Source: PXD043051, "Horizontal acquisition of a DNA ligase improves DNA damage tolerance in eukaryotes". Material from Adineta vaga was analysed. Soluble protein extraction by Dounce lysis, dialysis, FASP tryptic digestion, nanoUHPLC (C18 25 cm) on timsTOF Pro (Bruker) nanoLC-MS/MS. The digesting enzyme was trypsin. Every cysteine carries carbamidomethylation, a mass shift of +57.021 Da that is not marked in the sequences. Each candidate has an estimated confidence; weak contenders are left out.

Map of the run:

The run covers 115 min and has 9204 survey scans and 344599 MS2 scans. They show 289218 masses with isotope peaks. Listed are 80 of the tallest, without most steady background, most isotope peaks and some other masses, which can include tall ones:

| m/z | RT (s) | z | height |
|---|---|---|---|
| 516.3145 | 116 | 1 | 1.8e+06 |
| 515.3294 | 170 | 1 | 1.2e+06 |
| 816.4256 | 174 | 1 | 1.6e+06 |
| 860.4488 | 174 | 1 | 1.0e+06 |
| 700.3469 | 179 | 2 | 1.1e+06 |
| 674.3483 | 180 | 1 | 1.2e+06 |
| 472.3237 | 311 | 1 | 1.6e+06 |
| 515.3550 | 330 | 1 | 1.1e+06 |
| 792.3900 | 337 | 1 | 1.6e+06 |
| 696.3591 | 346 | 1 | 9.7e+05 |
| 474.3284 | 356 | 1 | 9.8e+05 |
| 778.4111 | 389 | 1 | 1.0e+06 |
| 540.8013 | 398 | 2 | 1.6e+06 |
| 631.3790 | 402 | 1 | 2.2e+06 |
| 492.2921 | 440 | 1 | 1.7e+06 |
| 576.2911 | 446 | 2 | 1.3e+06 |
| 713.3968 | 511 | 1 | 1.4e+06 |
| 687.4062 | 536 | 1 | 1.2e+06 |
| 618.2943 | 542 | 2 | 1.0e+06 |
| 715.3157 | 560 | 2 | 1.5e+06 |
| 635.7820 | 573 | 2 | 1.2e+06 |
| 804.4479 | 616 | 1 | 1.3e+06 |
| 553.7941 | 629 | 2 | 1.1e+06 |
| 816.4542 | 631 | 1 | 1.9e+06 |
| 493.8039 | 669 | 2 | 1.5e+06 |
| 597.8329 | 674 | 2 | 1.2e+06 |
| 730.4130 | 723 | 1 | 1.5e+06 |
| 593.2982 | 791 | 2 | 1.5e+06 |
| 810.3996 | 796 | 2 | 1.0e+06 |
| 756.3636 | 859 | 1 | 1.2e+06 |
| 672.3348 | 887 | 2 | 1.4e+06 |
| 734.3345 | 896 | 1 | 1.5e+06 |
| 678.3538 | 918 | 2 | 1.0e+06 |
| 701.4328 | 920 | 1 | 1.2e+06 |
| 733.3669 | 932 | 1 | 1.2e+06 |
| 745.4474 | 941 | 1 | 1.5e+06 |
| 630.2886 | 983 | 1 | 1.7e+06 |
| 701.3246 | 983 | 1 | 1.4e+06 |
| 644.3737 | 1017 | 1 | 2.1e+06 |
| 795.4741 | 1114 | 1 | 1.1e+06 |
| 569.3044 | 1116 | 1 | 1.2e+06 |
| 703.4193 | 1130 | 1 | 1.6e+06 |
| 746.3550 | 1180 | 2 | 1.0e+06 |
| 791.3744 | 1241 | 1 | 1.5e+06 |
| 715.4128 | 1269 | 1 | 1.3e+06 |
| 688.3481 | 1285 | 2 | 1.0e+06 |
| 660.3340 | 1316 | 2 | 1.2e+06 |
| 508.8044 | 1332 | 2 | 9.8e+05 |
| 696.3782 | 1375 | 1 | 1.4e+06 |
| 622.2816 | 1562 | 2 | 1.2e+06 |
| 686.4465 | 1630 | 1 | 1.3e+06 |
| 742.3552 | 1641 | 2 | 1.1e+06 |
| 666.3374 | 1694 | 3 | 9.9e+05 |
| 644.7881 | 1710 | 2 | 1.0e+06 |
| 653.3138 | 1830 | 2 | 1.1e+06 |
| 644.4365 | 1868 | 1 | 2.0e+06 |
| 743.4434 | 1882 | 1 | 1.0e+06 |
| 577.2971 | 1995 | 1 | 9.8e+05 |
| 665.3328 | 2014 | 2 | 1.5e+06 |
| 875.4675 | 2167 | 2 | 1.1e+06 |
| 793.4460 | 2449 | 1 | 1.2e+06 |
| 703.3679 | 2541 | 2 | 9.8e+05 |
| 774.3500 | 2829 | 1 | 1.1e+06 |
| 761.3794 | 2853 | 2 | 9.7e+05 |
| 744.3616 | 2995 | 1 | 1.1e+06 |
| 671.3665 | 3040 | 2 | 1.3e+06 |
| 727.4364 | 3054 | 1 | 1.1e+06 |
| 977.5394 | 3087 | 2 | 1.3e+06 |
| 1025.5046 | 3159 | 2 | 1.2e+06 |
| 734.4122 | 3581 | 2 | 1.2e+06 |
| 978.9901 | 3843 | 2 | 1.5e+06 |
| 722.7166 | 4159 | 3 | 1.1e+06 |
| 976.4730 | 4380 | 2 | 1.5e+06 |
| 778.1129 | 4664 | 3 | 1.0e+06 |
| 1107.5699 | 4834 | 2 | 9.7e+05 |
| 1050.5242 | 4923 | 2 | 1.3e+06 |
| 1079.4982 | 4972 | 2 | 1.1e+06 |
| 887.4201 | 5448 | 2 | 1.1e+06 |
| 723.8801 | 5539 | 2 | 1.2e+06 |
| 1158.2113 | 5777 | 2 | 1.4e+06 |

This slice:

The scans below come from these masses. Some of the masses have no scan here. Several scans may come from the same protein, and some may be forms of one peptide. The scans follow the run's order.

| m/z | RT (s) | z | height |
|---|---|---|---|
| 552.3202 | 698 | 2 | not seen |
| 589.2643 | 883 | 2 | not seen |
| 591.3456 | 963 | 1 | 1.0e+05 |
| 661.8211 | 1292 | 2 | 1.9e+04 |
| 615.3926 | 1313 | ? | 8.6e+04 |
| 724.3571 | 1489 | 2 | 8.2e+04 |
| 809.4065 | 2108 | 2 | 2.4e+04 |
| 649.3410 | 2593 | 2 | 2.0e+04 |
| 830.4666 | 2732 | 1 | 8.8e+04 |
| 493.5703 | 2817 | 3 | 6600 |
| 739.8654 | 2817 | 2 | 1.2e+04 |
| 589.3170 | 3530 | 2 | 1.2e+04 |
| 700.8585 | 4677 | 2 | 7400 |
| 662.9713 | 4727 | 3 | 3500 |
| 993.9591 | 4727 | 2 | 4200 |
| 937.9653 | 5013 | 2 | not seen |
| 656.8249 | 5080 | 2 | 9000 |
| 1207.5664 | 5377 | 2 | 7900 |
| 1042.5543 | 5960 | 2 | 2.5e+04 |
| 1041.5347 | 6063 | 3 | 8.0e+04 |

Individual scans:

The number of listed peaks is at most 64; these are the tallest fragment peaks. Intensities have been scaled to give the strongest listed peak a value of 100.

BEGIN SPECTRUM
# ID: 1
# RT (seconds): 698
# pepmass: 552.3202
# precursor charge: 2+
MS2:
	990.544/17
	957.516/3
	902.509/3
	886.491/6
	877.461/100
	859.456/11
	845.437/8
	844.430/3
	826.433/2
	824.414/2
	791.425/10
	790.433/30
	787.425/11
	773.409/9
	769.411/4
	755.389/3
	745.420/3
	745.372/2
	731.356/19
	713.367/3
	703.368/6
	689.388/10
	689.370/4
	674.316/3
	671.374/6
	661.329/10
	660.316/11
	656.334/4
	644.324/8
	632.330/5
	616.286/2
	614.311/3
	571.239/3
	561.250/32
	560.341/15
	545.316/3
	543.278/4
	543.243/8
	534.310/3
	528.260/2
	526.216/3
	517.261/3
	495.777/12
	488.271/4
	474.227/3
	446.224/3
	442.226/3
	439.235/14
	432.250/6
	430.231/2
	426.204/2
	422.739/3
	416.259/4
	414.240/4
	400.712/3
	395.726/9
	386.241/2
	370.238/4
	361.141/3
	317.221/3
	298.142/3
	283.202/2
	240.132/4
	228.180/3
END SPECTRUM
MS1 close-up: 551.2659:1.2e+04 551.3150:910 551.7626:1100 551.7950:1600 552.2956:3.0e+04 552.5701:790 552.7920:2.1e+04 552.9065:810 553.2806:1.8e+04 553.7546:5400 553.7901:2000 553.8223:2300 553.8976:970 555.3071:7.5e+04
Proposed peptide: LLSTEKDVAK, probability 99%
Peak identities: y3 317.221; y4 432.250; y5 560.341; y6 689.388; y7 790.433; y7^2 395.726; y8 877.461; y8^2 439.235; y9 990.544; y9^2 495.777; b7 787.425; b8 886.491; b9 957.516; y4-H2O 414.240; y6-H2O 671.374; y7-NH3 773.409; y8-H2O 859.456; y8-H2O^2 430.231; b7-H2O 769.411; internal-STEK 446.224

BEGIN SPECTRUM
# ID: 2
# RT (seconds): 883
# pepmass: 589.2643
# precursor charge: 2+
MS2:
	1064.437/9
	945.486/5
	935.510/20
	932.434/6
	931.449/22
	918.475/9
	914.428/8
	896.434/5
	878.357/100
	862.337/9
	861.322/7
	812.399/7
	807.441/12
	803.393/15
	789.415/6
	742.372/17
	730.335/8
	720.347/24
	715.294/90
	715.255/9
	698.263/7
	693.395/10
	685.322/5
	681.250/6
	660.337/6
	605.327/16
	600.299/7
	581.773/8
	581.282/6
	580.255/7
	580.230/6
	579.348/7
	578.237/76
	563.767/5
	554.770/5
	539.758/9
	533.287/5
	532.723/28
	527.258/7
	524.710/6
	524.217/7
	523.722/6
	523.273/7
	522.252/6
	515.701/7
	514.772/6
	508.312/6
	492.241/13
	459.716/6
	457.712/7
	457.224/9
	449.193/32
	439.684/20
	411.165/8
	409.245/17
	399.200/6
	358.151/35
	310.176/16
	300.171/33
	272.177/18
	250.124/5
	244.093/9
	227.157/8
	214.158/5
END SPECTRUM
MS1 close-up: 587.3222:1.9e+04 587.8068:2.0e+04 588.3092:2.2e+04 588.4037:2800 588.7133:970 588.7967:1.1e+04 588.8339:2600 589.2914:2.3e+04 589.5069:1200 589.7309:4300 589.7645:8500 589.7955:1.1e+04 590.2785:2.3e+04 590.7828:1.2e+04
Proposed peptide: LWYHENCR, probability 98%
Peak identities: y3 449.193; y4 578.237; y5 715.294; y5^2 358.151; y6 878.357; y6^2 439.684; y7 1064.437; y7^2 532.723; b2 300.171; b4 600.299; y5-NH3 698.263; y7-H2O^2 523.722; a2 272.177; precursor-H2O^2 580.255; internal-EN 244.093

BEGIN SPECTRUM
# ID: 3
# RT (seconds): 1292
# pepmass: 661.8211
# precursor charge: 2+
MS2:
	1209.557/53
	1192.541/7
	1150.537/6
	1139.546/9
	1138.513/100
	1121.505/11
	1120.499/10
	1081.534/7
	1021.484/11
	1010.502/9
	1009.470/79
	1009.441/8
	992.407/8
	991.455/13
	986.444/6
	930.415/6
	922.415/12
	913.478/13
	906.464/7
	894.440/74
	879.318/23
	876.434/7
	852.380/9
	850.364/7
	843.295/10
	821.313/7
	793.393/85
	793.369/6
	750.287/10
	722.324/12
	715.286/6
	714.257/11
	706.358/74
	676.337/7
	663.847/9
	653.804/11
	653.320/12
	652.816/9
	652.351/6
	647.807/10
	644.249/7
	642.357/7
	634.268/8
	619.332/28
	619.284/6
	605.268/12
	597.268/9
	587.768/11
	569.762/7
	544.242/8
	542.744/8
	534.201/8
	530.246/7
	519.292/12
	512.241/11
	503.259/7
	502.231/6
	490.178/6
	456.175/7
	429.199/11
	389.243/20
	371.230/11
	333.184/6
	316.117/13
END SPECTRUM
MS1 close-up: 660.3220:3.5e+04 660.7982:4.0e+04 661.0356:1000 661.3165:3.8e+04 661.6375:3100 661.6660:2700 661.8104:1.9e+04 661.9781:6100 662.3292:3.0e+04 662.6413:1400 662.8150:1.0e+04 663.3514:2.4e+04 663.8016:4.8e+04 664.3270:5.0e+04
Proposed peptide: IAEDTSSTEEIK, probability 99%
Peak identities: y3 389.243; y5 619.332; y6 706.358; y7 793.393; y8 894.440; y9 1009.470; y10 1138.513; y10^2 569.762; y11 1209.557; y11^2 605.268; b4 429.199; b5 530.246; y3-H2O 371.230; y8-H2O 876.434; y9-H2O 991.455; y10-H2O 1120.499; y10-NH3 1121.505; y11-NH3 1192.541; b5-H2O 512.241; precursor-H2O^2 652.816; internal-AED 316.117; precursor-H2O^2 iso1 653.320

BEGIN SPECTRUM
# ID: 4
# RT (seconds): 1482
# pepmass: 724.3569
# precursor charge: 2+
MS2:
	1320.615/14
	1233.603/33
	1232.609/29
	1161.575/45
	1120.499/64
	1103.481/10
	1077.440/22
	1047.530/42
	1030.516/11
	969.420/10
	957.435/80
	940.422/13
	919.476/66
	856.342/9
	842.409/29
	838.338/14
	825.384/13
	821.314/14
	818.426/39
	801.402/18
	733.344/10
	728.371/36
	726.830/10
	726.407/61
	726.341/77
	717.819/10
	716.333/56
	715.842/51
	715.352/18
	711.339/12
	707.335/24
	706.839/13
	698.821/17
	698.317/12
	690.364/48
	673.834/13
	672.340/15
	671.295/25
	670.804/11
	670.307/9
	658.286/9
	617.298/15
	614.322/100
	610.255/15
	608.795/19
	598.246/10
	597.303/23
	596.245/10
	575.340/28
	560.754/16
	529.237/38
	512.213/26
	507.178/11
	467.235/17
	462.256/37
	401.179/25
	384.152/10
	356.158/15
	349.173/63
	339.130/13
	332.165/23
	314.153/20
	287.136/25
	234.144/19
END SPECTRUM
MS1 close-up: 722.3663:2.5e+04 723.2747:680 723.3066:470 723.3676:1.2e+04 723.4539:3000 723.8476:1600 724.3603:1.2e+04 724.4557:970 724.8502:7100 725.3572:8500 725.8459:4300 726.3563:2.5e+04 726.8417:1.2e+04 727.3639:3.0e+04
Proposed peptide: TNANQTQDLIDSK, probability 99%
Peak identities: y2 234.144; y3 349.173; y4 462.256; y5 575.340; y6 690.364; y7 818.426; y8 919.476; y9 1047.530; y10 1161.575; y11 1232.609; y12^2 673.834; b3 287.136; b4 401.179; b5 529.237; y7-NH3 801.402; y9-NH3 1030.516; b4-NH3 384.152; b5-NH3 512.213; b8-NH3 856.342; b9-NH3 969.420; precursor-H2O^2 715.352; precursor-NH3^2 715.842; y11 iso1 1233.603

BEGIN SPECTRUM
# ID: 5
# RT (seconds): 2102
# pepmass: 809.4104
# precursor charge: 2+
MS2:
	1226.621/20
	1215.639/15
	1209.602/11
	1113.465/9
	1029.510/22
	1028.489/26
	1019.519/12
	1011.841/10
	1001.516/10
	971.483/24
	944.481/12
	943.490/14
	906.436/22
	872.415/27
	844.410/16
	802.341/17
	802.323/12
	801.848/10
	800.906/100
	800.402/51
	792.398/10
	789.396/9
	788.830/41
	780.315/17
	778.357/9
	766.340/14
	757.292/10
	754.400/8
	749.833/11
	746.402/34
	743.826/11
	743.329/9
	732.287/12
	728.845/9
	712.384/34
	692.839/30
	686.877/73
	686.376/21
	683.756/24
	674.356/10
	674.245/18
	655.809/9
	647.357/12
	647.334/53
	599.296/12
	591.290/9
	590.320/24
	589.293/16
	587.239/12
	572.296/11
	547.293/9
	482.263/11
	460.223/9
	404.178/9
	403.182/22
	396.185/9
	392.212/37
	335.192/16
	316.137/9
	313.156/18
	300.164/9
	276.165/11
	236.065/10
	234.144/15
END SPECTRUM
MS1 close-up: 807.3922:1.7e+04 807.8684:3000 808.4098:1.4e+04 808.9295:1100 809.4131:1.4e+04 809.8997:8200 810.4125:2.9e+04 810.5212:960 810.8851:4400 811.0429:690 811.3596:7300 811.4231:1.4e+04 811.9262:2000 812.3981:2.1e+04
Proposed peptide: MDRPVLCVGPTGTSK, probability 99%
Peak identities: y2 234.144; y3 335.192; y4 392.212; y6 590.320; y7 647.334; y8 746.402; y9 906.436; y10 1019.519; y12 1215.639; y13^2 686.376; b3 403.182; b5 599.296; b6 712.384; b7 872.415; b8 971.483; b9 1028.489; b11 1226.621; b13^2 692.839; y6-H2O 572.296; y10-H2O 1001.516; a8 943.490; precursor-H2O^2 800.402; precursor-NH3^2 800.906

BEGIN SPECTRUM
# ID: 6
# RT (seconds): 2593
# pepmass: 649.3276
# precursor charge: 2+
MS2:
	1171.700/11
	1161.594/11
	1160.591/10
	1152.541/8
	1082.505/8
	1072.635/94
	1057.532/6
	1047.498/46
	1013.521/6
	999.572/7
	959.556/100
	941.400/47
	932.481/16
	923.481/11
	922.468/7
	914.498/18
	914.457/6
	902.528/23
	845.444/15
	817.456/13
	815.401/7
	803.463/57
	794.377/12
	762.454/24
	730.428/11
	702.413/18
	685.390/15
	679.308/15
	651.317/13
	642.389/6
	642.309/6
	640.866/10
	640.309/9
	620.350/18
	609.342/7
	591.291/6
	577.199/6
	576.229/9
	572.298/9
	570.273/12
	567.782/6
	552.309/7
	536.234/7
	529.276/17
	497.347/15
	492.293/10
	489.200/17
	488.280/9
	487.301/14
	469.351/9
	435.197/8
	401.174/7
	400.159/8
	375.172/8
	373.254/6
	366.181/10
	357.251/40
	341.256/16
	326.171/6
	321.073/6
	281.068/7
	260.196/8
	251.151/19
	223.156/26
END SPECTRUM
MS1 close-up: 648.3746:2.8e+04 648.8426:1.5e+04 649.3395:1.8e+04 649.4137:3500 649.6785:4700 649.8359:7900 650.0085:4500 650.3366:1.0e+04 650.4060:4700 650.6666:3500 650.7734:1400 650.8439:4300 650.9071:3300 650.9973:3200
Proposed peptide: no confident match

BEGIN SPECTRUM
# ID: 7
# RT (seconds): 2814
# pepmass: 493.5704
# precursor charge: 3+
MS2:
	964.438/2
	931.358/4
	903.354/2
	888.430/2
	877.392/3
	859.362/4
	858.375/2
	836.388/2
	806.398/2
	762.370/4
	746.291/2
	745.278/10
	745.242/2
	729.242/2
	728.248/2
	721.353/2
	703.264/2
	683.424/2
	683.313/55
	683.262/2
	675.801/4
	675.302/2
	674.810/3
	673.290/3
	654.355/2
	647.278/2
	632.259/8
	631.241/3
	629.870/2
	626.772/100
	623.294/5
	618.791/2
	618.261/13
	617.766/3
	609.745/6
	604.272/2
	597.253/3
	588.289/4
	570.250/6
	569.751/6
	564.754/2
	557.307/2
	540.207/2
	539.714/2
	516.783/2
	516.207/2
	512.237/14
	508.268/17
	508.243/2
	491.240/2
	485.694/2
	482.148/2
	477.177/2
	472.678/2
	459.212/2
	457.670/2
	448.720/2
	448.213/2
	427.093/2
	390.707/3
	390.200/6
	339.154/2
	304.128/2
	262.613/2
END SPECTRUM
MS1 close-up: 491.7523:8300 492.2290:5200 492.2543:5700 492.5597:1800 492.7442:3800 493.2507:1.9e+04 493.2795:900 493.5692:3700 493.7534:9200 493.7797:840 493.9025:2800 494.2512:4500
Proposed peptide: LINDEDRDWFR, probability 99%
Peak identities: y3 508.268; y4 623.294; y5^2 390.200; y7^2 512.237; y8^2 569.751; y9^2 626.772; y10^2 683.313; y3-NH3 491.240; y5-NH3 762.370; y6-NH3 877.392; y9-H2O^2 617.766; y9-NH3^2 618.261; internal-DEDR 516.207; y8^2 iso1 570.250

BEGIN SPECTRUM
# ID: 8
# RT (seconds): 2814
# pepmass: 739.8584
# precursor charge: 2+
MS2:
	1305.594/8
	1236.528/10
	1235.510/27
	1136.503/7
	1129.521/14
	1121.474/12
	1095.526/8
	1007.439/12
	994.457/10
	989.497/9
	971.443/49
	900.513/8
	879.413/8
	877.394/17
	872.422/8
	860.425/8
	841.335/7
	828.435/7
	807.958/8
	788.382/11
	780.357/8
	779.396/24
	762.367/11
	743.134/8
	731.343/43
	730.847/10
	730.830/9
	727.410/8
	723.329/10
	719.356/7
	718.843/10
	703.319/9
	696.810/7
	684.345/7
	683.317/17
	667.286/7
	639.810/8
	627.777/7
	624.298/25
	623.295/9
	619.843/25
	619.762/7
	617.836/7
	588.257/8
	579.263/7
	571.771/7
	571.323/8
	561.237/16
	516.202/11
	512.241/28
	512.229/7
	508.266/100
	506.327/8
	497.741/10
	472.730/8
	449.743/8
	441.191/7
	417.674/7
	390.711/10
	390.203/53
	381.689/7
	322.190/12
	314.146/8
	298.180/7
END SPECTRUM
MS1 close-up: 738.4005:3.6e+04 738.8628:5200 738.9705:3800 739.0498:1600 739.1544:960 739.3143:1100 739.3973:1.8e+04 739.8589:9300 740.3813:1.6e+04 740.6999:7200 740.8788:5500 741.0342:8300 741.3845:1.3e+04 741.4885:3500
The same neutral mass as scan 7, at another charge and at about the same time. Shared peaks include that scan's y3, y4, y5^2, y7^2 and y10^2.
Proposed peptide: LINDEDRDWFR, probability 99%
Peak identities: y2 322.190; y3 508.266; y4 623.295; y5 779.396; y5^2 390.203; y7^2 512.241; y10^2 683.317; b8 971.443; b9^2 579.263; y5-NH3 762.367; y5-NH3^2 381.689; y6-NH3 877.394; y8-NH3 1121.474; y8-NH3^2 561.237; y9-NH3 1235.510; precursor-H2O^2 730.847; precursor-NH3^2 731.343

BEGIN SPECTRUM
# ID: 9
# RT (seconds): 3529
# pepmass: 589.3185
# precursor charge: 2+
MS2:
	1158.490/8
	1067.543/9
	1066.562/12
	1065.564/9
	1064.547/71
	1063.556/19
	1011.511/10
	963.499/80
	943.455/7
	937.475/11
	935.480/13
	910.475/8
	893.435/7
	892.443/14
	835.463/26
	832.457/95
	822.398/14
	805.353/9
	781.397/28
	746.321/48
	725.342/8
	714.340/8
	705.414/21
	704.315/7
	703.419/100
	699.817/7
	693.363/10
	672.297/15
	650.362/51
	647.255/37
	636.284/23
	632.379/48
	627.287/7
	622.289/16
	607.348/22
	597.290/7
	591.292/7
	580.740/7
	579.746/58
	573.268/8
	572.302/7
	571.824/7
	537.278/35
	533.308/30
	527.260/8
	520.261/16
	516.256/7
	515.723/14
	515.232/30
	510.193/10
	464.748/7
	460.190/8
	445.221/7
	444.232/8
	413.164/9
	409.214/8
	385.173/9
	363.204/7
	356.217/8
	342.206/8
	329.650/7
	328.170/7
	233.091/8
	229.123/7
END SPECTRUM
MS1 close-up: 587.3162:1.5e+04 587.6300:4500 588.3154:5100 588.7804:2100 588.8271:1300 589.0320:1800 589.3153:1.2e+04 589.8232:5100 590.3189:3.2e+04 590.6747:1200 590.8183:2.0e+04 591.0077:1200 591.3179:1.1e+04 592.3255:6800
Proposed peptide: LTMEAVCILK, probability 99%
Peak identities: y4 533.308; y5 632.379; y6 703.419; y7 832.457; y8 963.499; y9 1064.547; b7 805.353; b3-H2O 328.170

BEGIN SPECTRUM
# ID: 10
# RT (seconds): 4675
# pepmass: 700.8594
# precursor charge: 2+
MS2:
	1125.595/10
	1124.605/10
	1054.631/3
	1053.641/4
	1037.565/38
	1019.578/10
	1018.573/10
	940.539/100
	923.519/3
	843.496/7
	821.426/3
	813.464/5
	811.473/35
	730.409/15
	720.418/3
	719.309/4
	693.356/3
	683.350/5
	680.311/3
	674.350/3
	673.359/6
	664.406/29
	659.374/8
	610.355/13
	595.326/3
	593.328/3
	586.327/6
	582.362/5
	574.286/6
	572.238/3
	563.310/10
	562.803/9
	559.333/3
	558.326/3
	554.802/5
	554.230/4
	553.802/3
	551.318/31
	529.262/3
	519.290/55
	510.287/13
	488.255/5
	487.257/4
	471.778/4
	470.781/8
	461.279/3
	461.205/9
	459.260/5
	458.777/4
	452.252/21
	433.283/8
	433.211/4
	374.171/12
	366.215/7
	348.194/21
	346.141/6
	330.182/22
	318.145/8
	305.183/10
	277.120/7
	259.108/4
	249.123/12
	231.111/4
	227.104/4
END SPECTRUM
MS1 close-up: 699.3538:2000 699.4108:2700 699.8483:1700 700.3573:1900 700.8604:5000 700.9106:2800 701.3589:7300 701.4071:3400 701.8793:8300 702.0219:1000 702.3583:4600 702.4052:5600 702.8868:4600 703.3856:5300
Proposed peptide: EFSPEFIVFSAK, probability 99%
Peak identities: y3 305.183; y4 452.252; y5 551.318; y6 664.406; y7 811.473; y9 1037.565; y9^2 519.290; y10 1124.605; y10^2 562.803; b2 277.120; b4 461.205; y9-H2O^2 510.287; y10-H2O^2 553.802; b2-H2O 259.108; b3-H2O 346.141; b5-H2O 572.238; b6-H2O 719.309; a2 249.123; a4 433.211; internal-PE 227.104; internal-PEF 374.171; internal-PEFI 487.257; internal-PEFIV 586.327; y10^2 iso1 563.310

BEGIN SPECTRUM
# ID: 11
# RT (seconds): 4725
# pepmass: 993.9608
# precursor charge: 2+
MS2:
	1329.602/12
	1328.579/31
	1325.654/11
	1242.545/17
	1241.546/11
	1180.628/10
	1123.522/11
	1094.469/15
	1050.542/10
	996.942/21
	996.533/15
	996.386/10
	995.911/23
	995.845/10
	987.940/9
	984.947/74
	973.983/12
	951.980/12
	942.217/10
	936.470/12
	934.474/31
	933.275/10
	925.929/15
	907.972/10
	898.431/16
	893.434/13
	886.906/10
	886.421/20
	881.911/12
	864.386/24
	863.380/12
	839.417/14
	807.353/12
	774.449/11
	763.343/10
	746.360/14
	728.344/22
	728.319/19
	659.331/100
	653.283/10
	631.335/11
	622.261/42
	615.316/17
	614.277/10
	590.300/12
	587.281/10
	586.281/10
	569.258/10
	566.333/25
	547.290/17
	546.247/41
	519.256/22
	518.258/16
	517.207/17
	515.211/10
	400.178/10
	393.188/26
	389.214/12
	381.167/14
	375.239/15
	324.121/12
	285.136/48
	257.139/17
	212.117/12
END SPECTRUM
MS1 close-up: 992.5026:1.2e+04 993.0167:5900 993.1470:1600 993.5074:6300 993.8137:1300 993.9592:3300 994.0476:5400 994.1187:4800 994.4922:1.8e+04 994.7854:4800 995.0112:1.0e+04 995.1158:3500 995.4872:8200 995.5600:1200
Proposed peptide: HFNFLSFTELENDSMR, probability 99%
Peak identities: y3 393.188; y5 622.261; y7 864.386; y9 1094.469; y10 1241.546; y11 1328.579; b2 285.136; b4 546.247; b5 659.331; b6 746.360; b7 893.434; b9 1123.522; b3-H2O 381.167; b6-H2O 728.344; a2 257.139; a5 631.335; precursor-H2O^2 984.947

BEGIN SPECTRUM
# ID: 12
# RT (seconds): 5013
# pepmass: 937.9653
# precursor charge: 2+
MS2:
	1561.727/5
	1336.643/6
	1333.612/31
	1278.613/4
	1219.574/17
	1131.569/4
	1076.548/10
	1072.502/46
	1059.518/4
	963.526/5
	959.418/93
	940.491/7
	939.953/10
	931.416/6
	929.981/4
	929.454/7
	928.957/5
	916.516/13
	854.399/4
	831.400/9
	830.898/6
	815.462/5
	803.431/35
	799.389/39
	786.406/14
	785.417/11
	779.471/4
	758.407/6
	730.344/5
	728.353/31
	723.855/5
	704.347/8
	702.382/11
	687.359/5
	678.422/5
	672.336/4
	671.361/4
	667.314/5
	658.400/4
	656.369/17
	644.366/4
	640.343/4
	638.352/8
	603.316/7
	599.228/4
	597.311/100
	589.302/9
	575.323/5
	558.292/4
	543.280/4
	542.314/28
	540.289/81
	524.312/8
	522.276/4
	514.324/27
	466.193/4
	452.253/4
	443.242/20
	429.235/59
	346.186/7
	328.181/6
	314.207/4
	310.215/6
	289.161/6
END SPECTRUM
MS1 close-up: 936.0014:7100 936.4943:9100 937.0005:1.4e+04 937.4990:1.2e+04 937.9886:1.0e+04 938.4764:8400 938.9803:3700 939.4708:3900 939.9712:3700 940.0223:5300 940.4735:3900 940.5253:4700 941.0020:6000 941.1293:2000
Proposed peptide: TLVDINFICAMGPPGGGR, probability 99%
Peak identities: y3 289.161; y4 346.186; y5 443.242; y6 540.289; y7 597.311; y8 728.353; y9 799.389; y10 959.418; y11 1072.502; y12 1219.574; y13 1333.612; y13^2 667.314; y14^2 723.855; y15 1561.727; y16^2 830.898; b3 314.207; b4 429.235; b5 542.314; b6 656.369; b7 803.431; b8 916.516; b9 1076.548; b11 1278.613; b5-H2O 524.312; b6-H2O 638.352; b7-H2O 785.417; b7-NH3 786.406; b9-NH3 1059.518; a5 514.324; precursor-H2O^2 928.957; precursor-NH3^2 929.454; y16^2 iso1 831.400

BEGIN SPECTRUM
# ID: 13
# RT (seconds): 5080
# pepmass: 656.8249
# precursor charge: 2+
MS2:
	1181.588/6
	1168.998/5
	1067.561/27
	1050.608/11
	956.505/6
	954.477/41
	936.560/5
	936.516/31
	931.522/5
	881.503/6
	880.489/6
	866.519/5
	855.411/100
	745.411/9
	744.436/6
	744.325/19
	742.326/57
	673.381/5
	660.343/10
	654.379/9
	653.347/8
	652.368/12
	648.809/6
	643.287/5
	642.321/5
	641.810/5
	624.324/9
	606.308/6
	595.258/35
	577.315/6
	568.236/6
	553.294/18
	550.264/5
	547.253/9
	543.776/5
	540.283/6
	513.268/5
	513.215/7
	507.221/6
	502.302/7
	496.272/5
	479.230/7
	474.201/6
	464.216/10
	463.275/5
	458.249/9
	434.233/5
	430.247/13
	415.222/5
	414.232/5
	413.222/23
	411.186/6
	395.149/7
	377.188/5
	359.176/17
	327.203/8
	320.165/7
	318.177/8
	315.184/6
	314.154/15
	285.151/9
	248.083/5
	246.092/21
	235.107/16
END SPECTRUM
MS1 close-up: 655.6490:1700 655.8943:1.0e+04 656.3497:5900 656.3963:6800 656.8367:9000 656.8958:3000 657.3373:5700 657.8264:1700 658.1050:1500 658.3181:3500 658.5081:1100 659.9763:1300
Proposed peptide: MNLVLFMDAMK, probability 99%
Peak identities: y4 464.216; y5 595.258; y6 742.326; y7 855.411; y8 954.477; y9 1067.561; y10 1181.588; b2 246.092; b3 359.176; b4 458.249; a4 430.247; internal-NLV 327.203

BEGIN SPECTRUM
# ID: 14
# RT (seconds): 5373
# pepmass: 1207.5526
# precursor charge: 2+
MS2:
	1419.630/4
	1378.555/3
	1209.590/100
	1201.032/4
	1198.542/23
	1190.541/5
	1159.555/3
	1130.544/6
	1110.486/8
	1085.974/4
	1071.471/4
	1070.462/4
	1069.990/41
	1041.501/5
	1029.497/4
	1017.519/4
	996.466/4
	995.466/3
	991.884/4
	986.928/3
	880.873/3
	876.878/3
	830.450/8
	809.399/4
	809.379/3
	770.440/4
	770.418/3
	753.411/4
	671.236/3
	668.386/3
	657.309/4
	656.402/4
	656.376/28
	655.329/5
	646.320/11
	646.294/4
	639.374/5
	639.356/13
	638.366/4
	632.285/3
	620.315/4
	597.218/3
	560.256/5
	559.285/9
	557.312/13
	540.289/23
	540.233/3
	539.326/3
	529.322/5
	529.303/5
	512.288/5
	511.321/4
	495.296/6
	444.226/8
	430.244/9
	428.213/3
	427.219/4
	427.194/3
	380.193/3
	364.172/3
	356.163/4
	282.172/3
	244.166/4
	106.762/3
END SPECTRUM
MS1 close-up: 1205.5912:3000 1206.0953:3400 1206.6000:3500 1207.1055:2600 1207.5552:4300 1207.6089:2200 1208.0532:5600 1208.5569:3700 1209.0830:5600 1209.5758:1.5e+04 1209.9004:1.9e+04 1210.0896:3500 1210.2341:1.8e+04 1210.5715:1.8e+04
Proposed peptide: QFPALVNCCTIDWYSEWPK, probability 99%
Peak identities: y2 244.166; y3 430.244; y4 559.285; y5 646.320; y6 809.379; y7 995.466; y8 1110.486; y17^2 1069.990; b4 444.226; b5 557.312; b6 656.376; b7 770.418; b12 1419.630; b3-NH3 356.163; b4-NH3 427.194; b5-NH3 540.289; b6-H2O 638.366; b6-NH3 639.356; precursor-H2O^2 1198.542

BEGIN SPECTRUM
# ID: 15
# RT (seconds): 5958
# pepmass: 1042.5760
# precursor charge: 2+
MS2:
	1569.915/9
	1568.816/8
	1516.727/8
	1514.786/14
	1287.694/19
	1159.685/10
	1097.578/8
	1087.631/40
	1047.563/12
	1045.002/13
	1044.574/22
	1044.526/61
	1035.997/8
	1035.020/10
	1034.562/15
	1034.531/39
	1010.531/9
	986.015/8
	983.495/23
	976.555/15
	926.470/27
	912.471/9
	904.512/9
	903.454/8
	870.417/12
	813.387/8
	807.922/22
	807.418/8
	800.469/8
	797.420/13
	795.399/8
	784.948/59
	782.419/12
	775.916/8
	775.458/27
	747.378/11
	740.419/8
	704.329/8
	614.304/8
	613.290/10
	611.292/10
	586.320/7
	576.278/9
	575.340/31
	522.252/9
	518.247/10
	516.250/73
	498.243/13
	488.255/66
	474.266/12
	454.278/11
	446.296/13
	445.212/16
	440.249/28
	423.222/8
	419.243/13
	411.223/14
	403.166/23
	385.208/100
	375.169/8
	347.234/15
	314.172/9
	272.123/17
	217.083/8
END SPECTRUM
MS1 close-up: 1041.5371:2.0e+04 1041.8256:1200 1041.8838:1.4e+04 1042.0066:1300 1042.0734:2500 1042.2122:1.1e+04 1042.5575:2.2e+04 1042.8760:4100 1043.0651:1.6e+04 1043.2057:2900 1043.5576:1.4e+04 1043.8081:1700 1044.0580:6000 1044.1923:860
Proposed peptide: LAEAMPALEAALQSLEVLSK, probability 99%
Peak identities: y3 347.234; y4 446.296; y5 575.340; y7 775.458; y10 1087.631; y15^2 784.948; y19^2 986.015; b3 314.172; b4 385.208; b5 516.250; b8 797.420; b9 926.470; b5-H2O 498.243; a5 488.255; internal-AEA 272.123; internal-AEAM 403.166; internal-PALE 411.223

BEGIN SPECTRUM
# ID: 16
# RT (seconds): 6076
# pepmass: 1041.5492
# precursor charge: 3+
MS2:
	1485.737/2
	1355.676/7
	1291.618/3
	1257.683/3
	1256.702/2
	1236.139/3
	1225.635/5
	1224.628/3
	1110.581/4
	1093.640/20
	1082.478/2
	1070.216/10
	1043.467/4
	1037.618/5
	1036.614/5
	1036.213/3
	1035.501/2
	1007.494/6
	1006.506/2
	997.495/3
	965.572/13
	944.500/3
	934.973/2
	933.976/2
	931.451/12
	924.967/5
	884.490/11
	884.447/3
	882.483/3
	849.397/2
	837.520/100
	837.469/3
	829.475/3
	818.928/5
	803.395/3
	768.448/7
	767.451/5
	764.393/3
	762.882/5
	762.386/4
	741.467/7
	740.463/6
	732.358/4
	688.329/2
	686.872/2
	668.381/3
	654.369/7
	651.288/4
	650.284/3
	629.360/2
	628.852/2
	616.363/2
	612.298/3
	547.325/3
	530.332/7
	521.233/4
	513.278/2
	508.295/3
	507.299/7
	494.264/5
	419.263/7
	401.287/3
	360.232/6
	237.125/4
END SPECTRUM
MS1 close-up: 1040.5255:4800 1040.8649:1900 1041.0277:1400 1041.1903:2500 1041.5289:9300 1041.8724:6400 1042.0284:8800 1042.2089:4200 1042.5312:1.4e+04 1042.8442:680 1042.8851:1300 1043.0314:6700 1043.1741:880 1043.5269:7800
Proposed peptide: VFLFFIDDLNMPALETYGAQPPIELIR, probability 99%
Peak identities: y3 401.287; y4 530.332; y6 740.463; y7 837.520; y7^2 419.263; y8 965.572; y9 1036.614; y10 1093.640; y10^2 547.325; y11 1256.702; y11^2 628.852; y16^2 884.490; b3 360.232; b4 507.299; b5 654.369; b6 767.451; b7 882.483; b8 997.495; b9 1110.581; b10 1224.628; b11 1355.676; y11^2 iso1 629.360; y9 iso1 1037.618

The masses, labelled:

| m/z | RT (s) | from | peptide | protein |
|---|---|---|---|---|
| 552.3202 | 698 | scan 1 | LLSTEKDVAK | Dynein heavy chain 1, axonemal (A0A813TSS1) |
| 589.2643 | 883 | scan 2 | LWYHENCR | Dynein heavy chain 1, axonemal (A0A813TSS1) |
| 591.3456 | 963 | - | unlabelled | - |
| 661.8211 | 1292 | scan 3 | IAEDTSSTEEIK | Dynein heavy chain 1, axonemal (A0A813TSS1) |
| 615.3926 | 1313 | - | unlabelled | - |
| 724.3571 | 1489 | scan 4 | TNANQTQDLIDSK | Dynein heavy chain 1, axonemal (A0A813TSS1) |
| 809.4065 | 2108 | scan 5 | MDRPVLCVGPTGTSK | Dynein heavy chain 1, axonemal (A0A813TSS1) |
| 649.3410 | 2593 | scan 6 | unlabelled | - |
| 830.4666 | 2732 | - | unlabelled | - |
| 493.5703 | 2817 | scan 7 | LINDEDRDWFR | Dynein heavy chain 1, axonemal (A0A813TSS1) |
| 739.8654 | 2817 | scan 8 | LINDEDRDWFR | Dynein heavy chain 1, axonemal (A0A813TSS1) |
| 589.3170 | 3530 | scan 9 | LTMEAVCILK | Dynein heavy chain 1, axonemal (A0A813TSS1) |
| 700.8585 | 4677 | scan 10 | EFSPEFIVFSAK | Dynein heavy chain 1, axonemal (A0A813TSS1) |
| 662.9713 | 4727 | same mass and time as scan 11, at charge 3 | HFNFLSFTELENDSMR | Dynein heavy chain 1, axonemal (A0A813TSS1) |
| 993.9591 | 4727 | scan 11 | HFNFLSFTELENDSMR | Dynein heavy chain 1, axonemal (A0A813TSS1) |
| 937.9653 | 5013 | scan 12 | TLVDINFICAMGPPGGGR | Dynein heavy chain 1, axonemal (A0A813TSS1) |
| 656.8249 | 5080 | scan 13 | MNLVLFMDAMK | Dynein heavy chain 1, axonemal (A0A813TSS1) |
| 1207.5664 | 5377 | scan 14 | QFPALVNCCTIDWYSEWPK | Dynein heavy chain 1, axonemal (A0A813TSS1) |
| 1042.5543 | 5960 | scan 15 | LAEAMPALEAALQSLEVLSK | Dynein heavy chain 1, axonemal (A0A813TSS1) |
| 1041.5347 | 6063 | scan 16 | VFLFFIDDLNMPALETYGAQPPIELIR | Dynein heavy chain 1, axonemal (A0A813TSS1) |

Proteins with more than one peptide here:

- Scans 1, 2, 3, 4, 5, 7, 8, 9, 10, 11, 12, 13, 14, 15 and 16: 14 peptides of Dynein heavy chain 1, axonemal (EDS130_LOCUS5585, A0A813TSS1, Adineta ricciae). These scans cover residues 2285-2299, 2314-2338, 2354-2380, 2399-2416, 2426-2441, 2520-2527, 2533-2543, 2608-2618, 2781-2799, 2891-2900, 2926-2937, 2965-2984 and 3002-3011 of its 3606 residues.